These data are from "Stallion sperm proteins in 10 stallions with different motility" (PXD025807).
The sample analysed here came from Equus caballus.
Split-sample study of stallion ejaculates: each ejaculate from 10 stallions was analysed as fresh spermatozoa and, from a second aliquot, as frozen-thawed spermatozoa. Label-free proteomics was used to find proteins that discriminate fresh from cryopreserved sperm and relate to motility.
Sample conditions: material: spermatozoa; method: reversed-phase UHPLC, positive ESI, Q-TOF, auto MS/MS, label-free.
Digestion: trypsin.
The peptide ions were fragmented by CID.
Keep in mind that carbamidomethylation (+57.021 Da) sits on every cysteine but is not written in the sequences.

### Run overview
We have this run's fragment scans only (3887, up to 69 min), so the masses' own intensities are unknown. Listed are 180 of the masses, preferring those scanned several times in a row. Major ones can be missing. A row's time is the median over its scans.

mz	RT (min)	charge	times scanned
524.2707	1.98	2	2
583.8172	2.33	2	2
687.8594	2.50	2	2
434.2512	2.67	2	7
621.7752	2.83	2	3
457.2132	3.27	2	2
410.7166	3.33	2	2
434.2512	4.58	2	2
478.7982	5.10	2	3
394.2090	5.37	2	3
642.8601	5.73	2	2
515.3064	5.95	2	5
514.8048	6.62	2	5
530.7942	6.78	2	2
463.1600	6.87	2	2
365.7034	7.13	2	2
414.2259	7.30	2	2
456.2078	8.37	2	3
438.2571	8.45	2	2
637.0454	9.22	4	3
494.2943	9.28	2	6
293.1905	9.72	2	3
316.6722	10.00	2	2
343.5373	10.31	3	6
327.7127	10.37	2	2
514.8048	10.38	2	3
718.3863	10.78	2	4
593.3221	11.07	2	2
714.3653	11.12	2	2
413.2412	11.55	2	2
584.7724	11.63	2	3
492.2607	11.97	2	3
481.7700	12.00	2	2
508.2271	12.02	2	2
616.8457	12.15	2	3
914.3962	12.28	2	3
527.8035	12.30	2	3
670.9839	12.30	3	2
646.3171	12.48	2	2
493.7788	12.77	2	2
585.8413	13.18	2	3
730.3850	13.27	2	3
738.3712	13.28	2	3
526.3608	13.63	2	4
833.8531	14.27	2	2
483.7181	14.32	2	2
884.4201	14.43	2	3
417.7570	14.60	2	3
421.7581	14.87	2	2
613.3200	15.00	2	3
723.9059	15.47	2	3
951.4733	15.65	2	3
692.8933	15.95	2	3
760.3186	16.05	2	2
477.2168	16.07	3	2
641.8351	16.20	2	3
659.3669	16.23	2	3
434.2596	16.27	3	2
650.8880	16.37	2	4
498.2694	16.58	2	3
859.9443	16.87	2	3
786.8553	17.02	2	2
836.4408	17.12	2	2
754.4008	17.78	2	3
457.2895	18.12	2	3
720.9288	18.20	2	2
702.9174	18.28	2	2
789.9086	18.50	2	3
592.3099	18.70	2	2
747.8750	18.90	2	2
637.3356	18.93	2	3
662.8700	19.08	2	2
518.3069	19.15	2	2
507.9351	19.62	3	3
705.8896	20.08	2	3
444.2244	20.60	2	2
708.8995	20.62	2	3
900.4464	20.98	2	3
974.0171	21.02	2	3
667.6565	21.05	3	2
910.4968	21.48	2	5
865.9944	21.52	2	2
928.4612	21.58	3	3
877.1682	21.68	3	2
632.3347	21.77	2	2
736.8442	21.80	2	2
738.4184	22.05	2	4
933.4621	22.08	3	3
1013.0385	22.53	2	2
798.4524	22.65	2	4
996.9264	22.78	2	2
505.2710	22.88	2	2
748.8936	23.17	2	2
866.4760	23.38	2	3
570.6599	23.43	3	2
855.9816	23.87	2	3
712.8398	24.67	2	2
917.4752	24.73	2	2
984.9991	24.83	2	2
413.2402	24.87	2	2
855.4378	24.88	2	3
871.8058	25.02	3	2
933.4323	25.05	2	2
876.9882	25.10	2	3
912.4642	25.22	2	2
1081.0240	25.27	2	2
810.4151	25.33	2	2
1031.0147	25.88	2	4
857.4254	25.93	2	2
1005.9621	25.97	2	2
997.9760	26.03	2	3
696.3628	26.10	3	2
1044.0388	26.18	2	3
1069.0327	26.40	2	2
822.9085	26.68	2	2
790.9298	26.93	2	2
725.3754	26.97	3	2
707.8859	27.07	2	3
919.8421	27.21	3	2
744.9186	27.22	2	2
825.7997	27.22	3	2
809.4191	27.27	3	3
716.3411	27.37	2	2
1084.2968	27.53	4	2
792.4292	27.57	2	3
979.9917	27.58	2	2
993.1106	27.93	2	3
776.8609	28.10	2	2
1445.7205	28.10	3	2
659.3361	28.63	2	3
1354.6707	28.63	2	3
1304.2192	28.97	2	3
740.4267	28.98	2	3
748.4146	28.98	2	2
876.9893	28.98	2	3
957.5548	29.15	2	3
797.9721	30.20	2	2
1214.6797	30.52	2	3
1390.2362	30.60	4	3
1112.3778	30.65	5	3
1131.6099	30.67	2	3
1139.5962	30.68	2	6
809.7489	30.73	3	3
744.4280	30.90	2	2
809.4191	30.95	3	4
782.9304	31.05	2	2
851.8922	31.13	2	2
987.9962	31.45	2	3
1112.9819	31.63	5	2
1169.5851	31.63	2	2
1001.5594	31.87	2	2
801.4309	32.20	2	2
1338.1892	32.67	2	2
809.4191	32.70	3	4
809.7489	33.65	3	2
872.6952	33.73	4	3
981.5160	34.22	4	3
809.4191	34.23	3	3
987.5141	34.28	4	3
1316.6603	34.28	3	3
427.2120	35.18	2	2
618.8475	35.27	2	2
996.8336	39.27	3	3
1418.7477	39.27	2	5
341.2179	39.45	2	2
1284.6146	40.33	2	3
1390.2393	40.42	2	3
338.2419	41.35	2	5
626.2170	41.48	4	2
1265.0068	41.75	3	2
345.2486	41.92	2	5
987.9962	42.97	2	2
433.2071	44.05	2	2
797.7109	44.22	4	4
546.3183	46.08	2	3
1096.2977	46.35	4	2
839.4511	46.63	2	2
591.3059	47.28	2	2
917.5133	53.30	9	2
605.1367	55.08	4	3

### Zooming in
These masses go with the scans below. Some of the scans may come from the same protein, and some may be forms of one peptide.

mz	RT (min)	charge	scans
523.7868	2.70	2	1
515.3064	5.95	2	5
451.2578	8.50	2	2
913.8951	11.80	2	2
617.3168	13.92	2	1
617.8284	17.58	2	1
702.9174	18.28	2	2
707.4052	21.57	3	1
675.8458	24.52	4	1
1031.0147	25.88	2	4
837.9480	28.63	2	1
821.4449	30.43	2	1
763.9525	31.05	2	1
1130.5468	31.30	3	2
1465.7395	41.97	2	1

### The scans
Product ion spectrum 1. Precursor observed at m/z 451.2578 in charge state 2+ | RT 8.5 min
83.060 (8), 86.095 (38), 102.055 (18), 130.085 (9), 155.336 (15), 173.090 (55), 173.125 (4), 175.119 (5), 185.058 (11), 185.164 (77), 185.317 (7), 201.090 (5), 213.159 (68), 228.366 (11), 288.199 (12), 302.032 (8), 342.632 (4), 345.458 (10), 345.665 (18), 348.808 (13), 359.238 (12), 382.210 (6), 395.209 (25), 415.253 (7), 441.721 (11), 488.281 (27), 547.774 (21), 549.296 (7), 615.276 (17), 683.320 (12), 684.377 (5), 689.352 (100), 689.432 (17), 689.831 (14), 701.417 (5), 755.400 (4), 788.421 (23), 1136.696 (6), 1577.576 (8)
Possible sequences:
* LVSNEALR, probability 0.99
Protein: Mitochondria-eating protein (SPATA18, A0A3Q2GWW7)
Peak identities:
  86.095 imm. L/I
  102.055 imm. E
  175.119 y1
  185.164 a2
  213.159 b2
  288.199 y2
  359.238 y3
  488.281 y4
  689.352 y6
  788.421 y7

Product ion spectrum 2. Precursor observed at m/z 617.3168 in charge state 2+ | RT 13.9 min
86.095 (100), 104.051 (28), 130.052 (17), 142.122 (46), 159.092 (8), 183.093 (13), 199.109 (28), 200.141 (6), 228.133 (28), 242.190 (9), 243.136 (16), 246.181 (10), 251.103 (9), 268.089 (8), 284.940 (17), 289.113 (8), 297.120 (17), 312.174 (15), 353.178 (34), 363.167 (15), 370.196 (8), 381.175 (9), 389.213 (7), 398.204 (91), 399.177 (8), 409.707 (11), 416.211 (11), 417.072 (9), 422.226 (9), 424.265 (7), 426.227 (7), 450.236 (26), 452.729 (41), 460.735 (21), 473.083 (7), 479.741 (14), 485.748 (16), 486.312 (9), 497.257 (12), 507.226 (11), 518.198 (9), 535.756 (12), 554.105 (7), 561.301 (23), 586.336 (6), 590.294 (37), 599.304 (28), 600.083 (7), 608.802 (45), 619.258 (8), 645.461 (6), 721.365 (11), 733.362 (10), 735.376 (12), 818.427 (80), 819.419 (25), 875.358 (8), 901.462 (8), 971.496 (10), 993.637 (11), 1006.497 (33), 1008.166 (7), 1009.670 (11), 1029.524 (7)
Possible sequences:
* LNSTPTINSMR, probability 0.90
Protein: Cilia and flagella associated protein 276 (CFAP276, F6WJY6)
Peak identities:
  86.095 imm. L/I
  104.051 imm. M
  200.141 a2
  228.133 b2
  398.204 b4-H2O
  409.707 y7++
  416.211 b4
  507.226 y4
  608.802 prec-NH3++
  721.365 y6
  818.427 y7
  901.462 y8-H2O
  1006.497 y9

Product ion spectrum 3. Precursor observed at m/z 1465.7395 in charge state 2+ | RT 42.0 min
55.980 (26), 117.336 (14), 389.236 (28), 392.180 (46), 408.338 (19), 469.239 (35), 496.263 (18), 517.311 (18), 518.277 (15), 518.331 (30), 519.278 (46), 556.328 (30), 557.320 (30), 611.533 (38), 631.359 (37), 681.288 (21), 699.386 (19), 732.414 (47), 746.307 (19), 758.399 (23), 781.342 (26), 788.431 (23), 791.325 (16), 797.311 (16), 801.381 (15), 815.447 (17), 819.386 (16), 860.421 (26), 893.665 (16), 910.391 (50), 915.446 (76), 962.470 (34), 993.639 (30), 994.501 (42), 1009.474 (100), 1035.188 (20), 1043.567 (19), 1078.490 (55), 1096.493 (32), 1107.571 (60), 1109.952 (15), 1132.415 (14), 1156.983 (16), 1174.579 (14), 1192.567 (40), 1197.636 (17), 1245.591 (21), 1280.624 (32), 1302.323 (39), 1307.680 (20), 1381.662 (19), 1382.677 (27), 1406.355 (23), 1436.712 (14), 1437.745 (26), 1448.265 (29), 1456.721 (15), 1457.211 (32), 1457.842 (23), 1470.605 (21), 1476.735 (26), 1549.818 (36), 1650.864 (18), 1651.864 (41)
Possible sequences:
* YLDMGTTQVSLATIESILMMTLELEK, probability 0.99
Protein: LRRC37A/B like protein 1 C-terminal domain-containing protein (LOC100063851, A0A9L0T5T2)
Peak identities:
  389.236 y3
  392.180 b3
  518.277 y4
  631.359 y5
  681.288 b6
  732.414 y6
  910.391 b8
  994.501 y8
  1009.474 b9
  1078.490 b10-H2O
  1096.493 b10
  1107.571 y9
  1192.567 b11-NH3
  1280.624 b12
  1307.680 y11
  1381.662 b13
  1382.677 b13 isotope
  1436.712 y12
  1456.721 prec-H2O++
  1457.211 prec-NH3++
  1476.735 b14-H2O
  1549.818 y13
  1650.864 y14

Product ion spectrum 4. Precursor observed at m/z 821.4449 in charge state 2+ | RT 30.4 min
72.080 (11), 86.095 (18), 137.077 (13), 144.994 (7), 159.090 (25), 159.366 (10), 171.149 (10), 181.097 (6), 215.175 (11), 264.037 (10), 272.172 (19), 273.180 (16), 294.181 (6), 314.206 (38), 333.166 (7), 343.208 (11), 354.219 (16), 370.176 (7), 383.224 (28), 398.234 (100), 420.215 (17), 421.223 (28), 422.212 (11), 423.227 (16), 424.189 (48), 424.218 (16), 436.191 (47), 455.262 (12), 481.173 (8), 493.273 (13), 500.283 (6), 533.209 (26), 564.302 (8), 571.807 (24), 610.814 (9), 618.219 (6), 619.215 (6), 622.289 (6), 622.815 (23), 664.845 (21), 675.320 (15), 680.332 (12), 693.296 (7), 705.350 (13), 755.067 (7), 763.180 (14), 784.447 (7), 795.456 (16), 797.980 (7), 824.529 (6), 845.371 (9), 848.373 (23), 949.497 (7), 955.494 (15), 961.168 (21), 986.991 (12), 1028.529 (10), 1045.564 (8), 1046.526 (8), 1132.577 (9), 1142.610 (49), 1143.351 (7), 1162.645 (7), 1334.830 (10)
Possible sequences:
* SLLWPGLTFFHAPR, probability 0.90
Protein: Radial spoke head protein 9 homolog (RSPH9, A0A9L0TK33)
Peak identities:
  86.095 imm. L/I
  159.090 imm. W
  272.172 y2
  314.206 b3
  343.208 y3
  500.283 b4
  571.807 y10++
  664.845 y11++
  1028.529 y9-NH3
  1045.564 y9
  1142.610 y10
  1162.645 b10

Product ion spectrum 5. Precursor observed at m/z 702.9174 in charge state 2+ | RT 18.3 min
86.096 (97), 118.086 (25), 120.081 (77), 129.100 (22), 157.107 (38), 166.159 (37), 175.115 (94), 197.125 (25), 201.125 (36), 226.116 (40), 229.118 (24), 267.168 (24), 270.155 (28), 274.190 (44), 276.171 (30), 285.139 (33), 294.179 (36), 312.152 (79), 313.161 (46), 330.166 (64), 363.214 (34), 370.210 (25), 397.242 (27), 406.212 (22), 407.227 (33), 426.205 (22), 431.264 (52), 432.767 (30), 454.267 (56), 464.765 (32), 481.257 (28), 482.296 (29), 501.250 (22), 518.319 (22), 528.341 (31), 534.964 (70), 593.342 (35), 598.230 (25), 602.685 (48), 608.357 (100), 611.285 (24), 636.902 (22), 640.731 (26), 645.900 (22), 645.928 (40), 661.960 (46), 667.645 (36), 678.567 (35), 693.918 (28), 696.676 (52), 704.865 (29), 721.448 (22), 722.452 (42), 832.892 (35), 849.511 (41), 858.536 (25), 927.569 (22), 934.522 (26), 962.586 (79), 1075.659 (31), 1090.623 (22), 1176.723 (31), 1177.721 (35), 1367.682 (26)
Possible sequences:
* DITLLQLHRPAK, probability 0.99
Protein: tryptase (LOC100067932, F6UD89)
Peak identities:
  86.096 imm. L/I
  201.125 a2
  229.118 b2
  312.152 b3-H2O
  330.166 b3
  608.357 y5
  636.902 y11-NH3++
  693.918 prec-H2O++
  721.448 y6
  849.511 y7
  934.522 b8
  962.586 y8
  1075.659 y9
  1090.623 b9
  1176.723 y10
  1177.721 y10 isotope

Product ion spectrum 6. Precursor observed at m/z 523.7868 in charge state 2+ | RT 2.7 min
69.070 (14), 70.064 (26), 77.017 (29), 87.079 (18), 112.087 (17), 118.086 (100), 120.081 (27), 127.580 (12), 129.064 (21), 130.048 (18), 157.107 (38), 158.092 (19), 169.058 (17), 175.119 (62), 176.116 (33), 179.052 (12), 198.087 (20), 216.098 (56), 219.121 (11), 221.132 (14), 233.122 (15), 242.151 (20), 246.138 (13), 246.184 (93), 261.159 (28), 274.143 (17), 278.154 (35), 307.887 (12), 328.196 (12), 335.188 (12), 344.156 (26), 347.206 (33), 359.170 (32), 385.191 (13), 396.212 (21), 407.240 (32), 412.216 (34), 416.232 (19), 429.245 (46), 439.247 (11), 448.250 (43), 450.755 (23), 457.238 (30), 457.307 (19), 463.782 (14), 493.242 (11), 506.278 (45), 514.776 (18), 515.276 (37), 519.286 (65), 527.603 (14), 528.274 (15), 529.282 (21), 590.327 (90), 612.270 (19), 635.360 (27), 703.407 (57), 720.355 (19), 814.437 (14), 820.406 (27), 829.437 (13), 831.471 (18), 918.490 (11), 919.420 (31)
Possible sequences:
* AGSQLAATTAR, probability 0.90
Protein: FUN14 domain-containing protein 2 (FUNDC2, F6RA93)
Peak identities:
  112.087 imm. R-NH3
  129.064 b2
  157.107 y1-H2O
  158.092 y1-NH3
  175.119 y1
  198.087 b3-H2O
  216.098 b3
  242.151 internal QL
  344.156 b4
  347.206 y3
  407.240 y8-H2O++
  416.232 y8++
  429.245 a5
  448.250 y4
  450.755 y9-H2O++
  457.238 b5
  514.776 prec-H2O++
  515.276 prec-NH3++
  519.286 y5
  528.274 b6
  590.327 y6
  703.407 y7
  814.437 y8-NH3
  831.471 y8
  918.490 y9

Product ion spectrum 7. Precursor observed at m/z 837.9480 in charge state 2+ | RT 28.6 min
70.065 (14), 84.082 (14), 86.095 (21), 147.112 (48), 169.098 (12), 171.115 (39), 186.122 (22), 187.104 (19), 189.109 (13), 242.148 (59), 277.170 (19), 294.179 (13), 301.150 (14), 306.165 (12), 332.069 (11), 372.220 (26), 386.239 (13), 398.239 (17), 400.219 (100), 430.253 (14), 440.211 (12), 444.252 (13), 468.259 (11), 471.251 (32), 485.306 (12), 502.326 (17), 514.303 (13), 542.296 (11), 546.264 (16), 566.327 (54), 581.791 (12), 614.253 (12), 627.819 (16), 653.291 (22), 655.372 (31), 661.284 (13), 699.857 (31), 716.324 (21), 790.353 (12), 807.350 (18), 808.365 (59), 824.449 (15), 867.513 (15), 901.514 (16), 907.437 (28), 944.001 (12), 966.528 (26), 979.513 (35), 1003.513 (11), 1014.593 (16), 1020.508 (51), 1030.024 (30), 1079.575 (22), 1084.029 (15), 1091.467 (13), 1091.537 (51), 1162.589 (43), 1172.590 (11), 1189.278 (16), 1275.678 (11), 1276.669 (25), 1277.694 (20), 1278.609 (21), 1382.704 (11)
Possible sequences:
* SVNVLAAIVFDHDFK, probability 0.99
Protein: ATP binding cassette subfamily A member 14 (ABCA14, F6UX18)
Peak identities:
  84.082 imm. K-NH3
  86.095 imm. L/I
  147.112 y1
  169.098 b2-H2O
  187.104 b2
  294.179 y2
  301.150 b3
  372.220 a4
  398.239 internal NVLA
  400.219 b4
  546.264 y4
  566.327 b6-H2O
  581.791 y10++
  655.372 b7
  661.284 y5
  790.353 y6-H2O
  808.365 y6
  867.513 b9
  907.437 y7
  1014.593 b10
  1020.508 y8
  1091.537 y9
  1162.589 y10
  1275.678 y11

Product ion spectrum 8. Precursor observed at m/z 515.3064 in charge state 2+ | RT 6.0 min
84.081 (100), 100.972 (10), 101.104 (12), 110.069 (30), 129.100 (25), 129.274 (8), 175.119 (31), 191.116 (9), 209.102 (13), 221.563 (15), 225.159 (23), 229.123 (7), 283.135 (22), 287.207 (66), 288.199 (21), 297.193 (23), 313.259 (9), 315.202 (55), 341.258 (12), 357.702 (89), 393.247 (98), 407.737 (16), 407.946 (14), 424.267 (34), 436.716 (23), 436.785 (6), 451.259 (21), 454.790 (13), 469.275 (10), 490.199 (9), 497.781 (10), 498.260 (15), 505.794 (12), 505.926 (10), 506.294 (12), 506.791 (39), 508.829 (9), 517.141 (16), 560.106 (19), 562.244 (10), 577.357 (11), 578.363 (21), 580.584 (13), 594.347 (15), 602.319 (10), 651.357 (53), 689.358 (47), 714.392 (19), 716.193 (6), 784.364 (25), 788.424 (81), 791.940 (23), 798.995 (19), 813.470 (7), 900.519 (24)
Compared with scan 1, the neutral mass is about 128.10 Da heavier. Shared peaks include scan 1's y1, y2, y6 and y7. Moved by the same mass: scan 1's b2 to 341.258 (b3 here).
Possible sequences:
* KLVSNEALR, probability 0.99
Protein: Mitochondria-eating protein (SPATA18, A0A3Q2GWW7)
Peak identities:
  84.081 imm. K-NH3
  175.119 y1
  225.159 b2-NH3
  288.199 y2
  313.259 a3
  341.258 b3
  451.259 y8++
  506.294 prec-H2O++
  506.791 prec-NH3++
  602.319 y5
  689.358 y6
  788.424 y7

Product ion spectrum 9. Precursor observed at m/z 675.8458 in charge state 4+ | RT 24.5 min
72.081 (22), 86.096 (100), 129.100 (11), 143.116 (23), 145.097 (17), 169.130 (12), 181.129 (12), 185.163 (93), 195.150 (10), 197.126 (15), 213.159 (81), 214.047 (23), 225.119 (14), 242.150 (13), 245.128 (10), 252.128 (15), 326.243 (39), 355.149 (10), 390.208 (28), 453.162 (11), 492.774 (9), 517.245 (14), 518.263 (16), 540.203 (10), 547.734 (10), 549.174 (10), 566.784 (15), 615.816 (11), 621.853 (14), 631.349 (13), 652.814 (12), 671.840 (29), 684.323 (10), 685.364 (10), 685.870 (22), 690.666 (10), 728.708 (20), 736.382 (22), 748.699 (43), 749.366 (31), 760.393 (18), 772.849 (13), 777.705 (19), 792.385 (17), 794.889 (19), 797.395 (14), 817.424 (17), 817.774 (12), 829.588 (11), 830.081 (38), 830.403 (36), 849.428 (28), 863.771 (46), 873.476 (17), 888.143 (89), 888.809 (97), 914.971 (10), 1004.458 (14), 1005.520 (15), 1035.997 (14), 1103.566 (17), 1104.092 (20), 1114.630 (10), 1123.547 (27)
Possible sequences: not identified

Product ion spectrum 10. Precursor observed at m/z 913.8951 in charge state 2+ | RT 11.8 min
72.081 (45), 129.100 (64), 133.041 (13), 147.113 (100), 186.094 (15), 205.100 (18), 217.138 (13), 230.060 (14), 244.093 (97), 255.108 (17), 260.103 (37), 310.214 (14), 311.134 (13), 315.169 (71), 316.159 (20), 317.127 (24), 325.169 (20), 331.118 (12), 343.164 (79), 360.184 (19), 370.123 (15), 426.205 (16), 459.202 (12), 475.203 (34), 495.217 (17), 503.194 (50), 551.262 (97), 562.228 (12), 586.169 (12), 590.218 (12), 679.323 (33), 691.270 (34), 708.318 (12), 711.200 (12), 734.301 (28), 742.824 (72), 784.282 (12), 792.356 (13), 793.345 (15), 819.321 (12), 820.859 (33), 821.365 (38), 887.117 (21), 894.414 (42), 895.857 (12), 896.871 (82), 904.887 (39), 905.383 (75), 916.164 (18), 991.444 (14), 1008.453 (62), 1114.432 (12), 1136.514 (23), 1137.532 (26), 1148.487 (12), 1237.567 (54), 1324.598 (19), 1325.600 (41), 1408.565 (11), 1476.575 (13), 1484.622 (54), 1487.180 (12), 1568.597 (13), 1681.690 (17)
Possible sequences:
* GEGVCSTQNSQQCMLK, probability 0.99
Protein: Acrosomal vesicle protein 1 (ACRV1, A0A3Q2I040)
Peak identities:
  72.081 imm. V
  147.113 y1
  244.093 b3
  317.127 internal GVC
  343.164 b4
  503.194 b5
  551.262 y4
  562.228 a6
  590.218 b6
  679.323 y5
  691.270 b7
  734.301 y12-NH3++
  742.824 y12++
  792.356 y13++
  819.321 b8
  820.859 y14++
  821.365 y14++ isotope
  894.414 y7
  904.887 prec-H2O++
  905.383 prec-NH3++
  991.444 y8-NH3
  1008.453 y8
  1136.514 y9
  1237.567 y10
  1324.598 y11
  1484.622 y12

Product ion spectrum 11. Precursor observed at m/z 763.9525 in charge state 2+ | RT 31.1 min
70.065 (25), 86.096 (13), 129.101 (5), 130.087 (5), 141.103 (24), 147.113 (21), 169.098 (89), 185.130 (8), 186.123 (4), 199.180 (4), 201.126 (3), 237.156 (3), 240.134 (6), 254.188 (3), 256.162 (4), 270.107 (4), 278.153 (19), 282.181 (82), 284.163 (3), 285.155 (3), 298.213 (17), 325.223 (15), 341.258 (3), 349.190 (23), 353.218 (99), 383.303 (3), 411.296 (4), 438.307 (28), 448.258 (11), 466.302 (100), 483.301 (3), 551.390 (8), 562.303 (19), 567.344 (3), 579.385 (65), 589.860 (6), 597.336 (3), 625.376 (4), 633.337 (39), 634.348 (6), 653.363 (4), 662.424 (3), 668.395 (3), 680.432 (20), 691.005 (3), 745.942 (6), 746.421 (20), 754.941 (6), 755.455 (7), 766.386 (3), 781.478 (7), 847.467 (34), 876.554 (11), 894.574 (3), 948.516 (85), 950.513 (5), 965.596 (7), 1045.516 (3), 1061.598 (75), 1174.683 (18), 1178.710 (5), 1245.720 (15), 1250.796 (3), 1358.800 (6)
Possible sequences: no confident match

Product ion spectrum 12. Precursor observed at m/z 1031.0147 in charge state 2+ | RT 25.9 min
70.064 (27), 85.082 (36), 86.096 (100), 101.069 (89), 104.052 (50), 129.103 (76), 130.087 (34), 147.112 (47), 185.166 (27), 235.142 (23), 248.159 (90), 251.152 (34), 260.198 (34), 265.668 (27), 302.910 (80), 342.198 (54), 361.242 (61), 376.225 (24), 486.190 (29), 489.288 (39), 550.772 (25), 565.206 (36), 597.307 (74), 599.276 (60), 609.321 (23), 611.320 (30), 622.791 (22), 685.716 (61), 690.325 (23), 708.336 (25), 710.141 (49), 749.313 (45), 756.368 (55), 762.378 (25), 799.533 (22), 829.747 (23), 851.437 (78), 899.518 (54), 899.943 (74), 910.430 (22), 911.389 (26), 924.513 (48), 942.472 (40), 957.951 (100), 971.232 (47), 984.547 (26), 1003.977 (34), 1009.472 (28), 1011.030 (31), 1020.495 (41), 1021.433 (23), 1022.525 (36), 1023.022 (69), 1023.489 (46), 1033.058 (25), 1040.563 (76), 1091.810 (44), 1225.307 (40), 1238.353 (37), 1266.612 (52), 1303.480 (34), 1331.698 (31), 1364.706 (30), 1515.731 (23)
Possible sequences:
* SPDWLMYQGPPDTAEIIK, probability 0.90
Protein: Mitochondrial 28S ribosomal protein S360-like protein (K9K2V8)
Peak identities:
  70.064 imm. P
  86.096 imm. L/I
  101.069 imm. Q
  104.052 imm. M
  129.103 y1-H2O
  130.087 y1-NH3
  147.112 y1
  260.198 y2
  486.190 b4
  599.276 b5
  1021.433 b8
  1040.563 y10
  1331.698 y12

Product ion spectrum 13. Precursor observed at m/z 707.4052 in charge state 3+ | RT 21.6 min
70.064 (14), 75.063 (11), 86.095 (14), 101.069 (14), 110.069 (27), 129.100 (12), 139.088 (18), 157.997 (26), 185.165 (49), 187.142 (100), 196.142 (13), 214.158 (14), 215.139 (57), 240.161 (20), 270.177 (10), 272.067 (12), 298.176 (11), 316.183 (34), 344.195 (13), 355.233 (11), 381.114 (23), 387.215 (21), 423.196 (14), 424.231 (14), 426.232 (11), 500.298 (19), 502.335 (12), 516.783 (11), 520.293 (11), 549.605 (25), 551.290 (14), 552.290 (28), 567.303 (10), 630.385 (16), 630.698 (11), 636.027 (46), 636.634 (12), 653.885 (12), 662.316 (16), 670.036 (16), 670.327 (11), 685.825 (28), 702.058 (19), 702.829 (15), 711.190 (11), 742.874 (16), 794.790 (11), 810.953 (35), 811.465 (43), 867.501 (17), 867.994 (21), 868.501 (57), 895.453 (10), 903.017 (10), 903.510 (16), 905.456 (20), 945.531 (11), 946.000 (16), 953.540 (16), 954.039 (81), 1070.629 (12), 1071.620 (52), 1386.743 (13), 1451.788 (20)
Possible sequences:
* TLTALGLDHKPETIQLITR, probability 0.90
Protein: Cilia and flagella associated protein 45 (CFAP45, F7C446)
Peak identities:
  70.064 imm. P
  86.095 imm. L/I
  110.069 imm. H
  187.142 a2
  215.139 b2
  298.176 b3-H2O
  316.183 b3
  355.233 internal IQL
  423.196 internal GLDH
  500.298 b5
  502.335 y4
  630.385 y5
  636.027 y17+++
  810.953 y14++
  867.501 y15++
  903.017 y16++
  953.540 y17++
  1070.629 y9

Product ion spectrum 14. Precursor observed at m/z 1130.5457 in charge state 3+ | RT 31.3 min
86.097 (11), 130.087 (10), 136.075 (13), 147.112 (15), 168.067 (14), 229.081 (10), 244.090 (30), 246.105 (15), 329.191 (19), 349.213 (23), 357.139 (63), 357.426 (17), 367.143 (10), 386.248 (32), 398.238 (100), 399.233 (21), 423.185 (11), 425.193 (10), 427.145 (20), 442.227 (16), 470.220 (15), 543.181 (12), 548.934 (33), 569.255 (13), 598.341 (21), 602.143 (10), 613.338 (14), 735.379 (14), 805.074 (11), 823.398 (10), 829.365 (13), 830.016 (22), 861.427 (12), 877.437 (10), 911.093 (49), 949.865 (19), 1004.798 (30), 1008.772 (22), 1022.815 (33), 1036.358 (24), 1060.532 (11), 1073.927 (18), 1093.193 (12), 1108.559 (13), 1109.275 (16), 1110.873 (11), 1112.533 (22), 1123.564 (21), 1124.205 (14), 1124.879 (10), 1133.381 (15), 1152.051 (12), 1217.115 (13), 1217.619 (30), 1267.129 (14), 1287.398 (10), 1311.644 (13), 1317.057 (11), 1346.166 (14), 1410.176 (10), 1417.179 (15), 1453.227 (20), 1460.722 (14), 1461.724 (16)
Possible sequences:
* [Acetyl]-ADQLTEEQIAEFKEAFSLFDKDGDGTITTK, probability 0.90
Protein: Calmodulin 1 (CALM1, A0A3Q2HKL5)
Peak identities:
  86.097 imm. L/I
  130.087 y1-NH3
  147.112 y1
  229.081 b2
  349.213 y3
  357.139 b3
  442.227 a4
  470.220 b4
  735.379 y7
  829.365 b7
  1060.532 y19++
  1124.879 prec-NH3+++
  1152.051 y21-NH3++
  1217.115 y22++
  1217.619 y22++ isotope
  1410.176 y25++
  1460.722 y26++

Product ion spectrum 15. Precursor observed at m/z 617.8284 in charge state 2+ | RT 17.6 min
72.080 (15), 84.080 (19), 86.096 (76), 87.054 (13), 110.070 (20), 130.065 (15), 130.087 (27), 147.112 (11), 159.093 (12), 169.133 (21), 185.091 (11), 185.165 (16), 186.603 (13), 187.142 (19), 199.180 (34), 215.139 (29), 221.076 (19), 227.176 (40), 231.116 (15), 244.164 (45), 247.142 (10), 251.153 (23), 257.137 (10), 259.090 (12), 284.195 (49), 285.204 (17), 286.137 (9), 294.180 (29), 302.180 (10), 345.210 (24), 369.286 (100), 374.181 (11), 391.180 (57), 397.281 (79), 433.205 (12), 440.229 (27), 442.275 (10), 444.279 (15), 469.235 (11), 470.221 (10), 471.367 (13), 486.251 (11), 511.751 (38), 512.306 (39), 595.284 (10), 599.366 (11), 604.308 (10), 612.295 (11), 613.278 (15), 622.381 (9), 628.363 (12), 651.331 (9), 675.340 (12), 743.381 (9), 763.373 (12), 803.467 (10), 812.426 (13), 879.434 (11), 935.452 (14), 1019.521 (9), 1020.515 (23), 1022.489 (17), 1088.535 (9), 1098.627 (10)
Possible sequences:
* LVSHFVEEFK, probability 0.99
Protein: Heat shock 70 kDa protein 1-like (HSPA1L, A0A9L0QWJ4)
Peak identities:
  72.080 imm. V
  84.080 imm. K-NH3
  86.096 imm. L/I
  110.070 imm. H
  130.087 y1-NH3
  147.112 y1
  185.165 a2
  294.180 y2
  511.751 y8++
  651.331 y5
  812.426 b7
  935.452 y7
  1022.489 y8
  1088.535 b9

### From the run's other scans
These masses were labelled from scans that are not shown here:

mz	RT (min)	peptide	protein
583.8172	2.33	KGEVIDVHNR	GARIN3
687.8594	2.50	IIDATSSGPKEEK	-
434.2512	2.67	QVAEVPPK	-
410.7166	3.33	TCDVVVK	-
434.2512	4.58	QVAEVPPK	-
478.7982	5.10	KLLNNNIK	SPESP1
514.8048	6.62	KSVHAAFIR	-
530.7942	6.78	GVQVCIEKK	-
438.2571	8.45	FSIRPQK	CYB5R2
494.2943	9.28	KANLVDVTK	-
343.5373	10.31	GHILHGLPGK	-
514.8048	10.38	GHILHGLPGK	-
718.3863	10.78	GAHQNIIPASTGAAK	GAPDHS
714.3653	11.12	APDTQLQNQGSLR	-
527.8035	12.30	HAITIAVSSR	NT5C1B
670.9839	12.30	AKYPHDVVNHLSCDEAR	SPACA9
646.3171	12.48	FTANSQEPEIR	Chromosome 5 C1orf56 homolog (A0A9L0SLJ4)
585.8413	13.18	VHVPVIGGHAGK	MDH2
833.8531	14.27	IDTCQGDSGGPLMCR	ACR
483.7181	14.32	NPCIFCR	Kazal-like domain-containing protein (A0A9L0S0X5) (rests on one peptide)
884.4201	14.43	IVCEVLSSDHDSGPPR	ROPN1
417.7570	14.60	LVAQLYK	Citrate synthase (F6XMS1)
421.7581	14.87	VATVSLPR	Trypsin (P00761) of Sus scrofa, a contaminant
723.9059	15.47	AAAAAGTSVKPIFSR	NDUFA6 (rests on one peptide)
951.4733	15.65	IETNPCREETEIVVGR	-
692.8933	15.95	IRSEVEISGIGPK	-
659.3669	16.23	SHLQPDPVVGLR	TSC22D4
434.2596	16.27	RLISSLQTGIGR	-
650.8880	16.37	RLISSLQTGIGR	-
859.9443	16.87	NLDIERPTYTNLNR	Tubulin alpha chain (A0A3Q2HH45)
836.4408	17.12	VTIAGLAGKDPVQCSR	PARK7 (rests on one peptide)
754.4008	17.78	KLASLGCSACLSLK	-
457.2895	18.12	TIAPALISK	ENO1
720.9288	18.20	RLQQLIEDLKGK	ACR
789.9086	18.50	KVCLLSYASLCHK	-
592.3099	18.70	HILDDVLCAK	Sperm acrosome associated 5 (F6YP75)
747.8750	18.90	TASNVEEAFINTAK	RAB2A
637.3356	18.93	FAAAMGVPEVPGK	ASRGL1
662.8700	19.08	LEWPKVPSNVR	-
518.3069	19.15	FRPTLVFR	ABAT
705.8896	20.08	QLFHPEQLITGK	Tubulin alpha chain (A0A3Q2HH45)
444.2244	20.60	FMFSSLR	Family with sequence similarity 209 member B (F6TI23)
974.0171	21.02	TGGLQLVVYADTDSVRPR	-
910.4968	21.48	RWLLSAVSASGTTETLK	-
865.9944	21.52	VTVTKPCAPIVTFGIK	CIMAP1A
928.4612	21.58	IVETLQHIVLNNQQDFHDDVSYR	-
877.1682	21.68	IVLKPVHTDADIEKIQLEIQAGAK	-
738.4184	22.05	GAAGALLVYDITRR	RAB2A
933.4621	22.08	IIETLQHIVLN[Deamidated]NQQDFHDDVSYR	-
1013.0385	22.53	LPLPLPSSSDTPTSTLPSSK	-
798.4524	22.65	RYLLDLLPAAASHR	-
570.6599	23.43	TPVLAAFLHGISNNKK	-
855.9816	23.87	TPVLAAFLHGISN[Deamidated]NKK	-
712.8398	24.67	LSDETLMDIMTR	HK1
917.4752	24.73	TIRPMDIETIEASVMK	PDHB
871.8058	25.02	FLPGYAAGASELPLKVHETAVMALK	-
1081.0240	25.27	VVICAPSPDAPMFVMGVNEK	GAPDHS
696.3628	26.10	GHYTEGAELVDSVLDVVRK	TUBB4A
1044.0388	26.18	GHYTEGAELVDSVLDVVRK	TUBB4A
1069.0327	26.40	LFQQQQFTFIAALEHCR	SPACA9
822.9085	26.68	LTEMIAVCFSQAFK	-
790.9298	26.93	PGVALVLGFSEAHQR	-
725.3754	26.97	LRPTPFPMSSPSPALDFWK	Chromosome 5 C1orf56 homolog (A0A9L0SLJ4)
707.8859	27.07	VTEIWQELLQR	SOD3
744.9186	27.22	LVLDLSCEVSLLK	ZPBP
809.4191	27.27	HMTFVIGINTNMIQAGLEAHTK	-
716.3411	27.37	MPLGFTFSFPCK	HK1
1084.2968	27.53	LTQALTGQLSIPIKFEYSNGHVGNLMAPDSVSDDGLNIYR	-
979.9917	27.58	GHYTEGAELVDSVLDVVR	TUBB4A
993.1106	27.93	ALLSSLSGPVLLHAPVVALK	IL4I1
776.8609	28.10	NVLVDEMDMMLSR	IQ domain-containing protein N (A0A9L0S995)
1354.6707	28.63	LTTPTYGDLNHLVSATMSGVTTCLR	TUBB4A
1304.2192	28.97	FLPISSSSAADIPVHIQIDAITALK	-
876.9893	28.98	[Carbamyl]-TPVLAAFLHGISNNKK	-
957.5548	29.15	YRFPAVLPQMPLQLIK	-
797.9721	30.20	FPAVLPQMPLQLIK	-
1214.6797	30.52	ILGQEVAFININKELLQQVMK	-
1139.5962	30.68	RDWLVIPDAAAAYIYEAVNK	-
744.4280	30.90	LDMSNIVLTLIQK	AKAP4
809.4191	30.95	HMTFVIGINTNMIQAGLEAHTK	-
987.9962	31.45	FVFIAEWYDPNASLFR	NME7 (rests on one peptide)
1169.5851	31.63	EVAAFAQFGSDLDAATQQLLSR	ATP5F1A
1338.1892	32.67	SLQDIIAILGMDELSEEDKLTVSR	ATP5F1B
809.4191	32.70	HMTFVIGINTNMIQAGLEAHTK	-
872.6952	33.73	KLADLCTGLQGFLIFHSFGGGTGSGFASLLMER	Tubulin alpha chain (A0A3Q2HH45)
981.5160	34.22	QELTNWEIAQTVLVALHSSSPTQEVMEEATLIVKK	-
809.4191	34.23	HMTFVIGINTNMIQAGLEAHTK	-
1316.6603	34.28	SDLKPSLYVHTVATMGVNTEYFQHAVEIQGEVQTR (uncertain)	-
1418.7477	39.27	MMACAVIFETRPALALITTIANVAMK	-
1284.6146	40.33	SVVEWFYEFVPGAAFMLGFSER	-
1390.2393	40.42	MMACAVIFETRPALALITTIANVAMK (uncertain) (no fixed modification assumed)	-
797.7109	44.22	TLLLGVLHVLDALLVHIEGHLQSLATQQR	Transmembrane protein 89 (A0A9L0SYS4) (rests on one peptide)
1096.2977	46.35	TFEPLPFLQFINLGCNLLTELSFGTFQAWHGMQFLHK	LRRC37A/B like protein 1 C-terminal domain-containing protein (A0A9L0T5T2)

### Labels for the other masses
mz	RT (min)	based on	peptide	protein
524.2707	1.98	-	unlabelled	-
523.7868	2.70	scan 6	AGSQLAATTAR	FUNDC2
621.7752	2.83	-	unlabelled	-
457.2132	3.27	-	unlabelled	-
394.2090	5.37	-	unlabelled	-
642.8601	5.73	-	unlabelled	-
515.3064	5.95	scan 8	KLVSNEALR	SPATA18
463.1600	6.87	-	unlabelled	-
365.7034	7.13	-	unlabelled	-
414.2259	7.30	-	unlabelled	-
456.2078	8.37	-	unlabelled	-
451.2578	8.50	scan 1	LVSNEALR	SPATA18
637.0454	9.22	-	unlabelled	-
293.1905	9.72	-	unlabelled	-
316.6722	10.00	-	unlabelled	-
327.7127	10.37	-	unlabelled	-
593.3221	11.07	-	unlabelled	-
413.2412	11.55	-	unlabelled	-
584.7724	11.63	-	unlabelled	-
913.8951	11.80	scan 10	GEGVCSTQNSQQCMLK	ACRV1
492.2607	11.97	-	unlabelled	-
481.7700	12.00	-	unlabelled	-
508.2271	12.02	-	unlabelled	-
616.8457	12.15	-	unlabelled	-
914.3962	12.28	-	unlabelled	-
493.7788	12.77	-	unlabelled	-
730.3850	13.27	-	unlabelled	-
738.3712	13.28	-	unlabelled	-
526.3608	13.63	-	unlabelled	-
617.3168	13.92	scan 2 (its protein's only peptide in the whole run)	LNSTPTINSMR	CFAP276 (rests on one peptide)
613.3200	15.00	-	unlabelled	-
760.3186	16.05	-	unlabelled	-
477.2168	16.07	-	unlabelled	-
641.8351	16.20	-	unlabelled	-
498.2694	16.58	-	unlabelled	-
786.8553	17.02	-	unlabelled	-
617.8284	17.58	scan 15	LVSHFVEEFK	HSPA1L
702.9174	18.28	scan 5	DITLLQLHRPAK	tryptase (F6UD89)
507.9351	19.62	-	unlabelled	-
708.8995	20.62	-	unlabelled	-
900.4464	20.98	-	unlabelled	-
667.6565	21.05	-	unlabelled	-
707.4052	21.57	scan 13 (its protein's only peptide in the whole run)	TLTALGLDHKPETIQLITR	CFAP45 (rests on one peptide)
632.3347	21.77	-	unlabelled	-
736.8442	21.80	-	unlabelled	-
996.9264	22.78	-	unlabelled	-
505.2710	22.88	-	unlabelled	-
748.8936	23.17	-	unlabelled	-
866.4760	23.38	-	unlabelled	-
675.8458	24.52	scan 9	unlabelled	-
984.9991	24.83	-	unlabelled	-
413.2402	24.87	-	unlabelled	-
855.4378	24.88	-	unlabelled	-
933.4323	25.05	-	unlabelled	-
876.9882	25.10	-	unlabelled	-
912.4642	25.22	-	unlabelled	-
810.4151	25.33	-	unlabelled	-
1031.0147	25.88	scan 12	SPDWLMYQGPPDTAEIIK	Mitochondrial 28S ribosomal protein S360-like protein (K9K2V8)
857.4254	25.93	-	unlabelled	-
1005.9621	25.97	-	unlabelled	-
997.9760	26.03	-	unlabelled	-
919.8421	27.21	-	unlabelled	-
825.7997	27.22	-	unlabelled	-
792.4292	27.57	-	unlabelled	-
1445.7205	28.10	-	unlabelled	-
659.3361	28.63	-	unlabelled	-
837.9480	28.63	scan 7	SVNVLAAIVFDHDFK	ABCA14
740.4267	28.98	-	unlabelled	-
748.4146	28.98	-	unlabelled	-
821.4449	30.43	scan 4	SLLWPGLTFFHAPR	RSPH9
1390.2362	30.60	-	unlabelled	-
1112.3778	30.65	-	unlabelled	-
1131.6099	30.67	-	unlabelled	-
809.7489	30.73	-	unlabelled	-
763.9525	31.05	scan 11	unlabelled	-
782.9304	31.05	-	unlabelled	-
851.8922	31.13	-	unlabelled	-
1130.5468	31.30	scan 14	[Acetyl]-ADQLTEEQIAEFKEAFSLFDKDGDGTITTK	CALM1
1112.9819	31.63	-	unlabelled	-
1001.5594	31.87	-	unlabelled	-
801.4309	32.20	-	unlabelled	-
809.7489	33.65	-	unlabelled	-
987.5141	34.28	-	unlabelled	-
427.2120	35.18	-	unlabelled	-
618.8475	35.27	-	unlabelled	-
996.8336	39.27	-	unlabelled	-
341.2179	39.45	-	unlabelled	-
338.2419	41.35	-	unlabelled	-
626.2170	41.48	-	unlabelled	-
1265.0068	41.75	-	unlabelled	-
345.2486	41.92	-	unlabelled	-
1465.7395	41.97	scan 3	YLDMGTTQVSLATIESILMMTLELEK	LRRC37A/B like protein 1 C-terminal domain-containing protein (A0A9L0T5T2)
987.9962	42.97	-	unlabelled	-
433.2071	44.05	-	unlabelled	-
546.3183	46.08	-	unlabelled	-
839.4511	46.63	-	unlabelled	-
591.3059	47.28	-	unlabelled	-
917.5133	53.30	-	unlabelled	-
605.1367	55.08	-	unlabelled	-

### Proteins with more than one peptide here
- Scans 1 and 8: 2 peptides of Mitochondria-eating protein (SPATA18, A0A3Q2GWW7). These scans cover residues 7-15 of its 557 residues.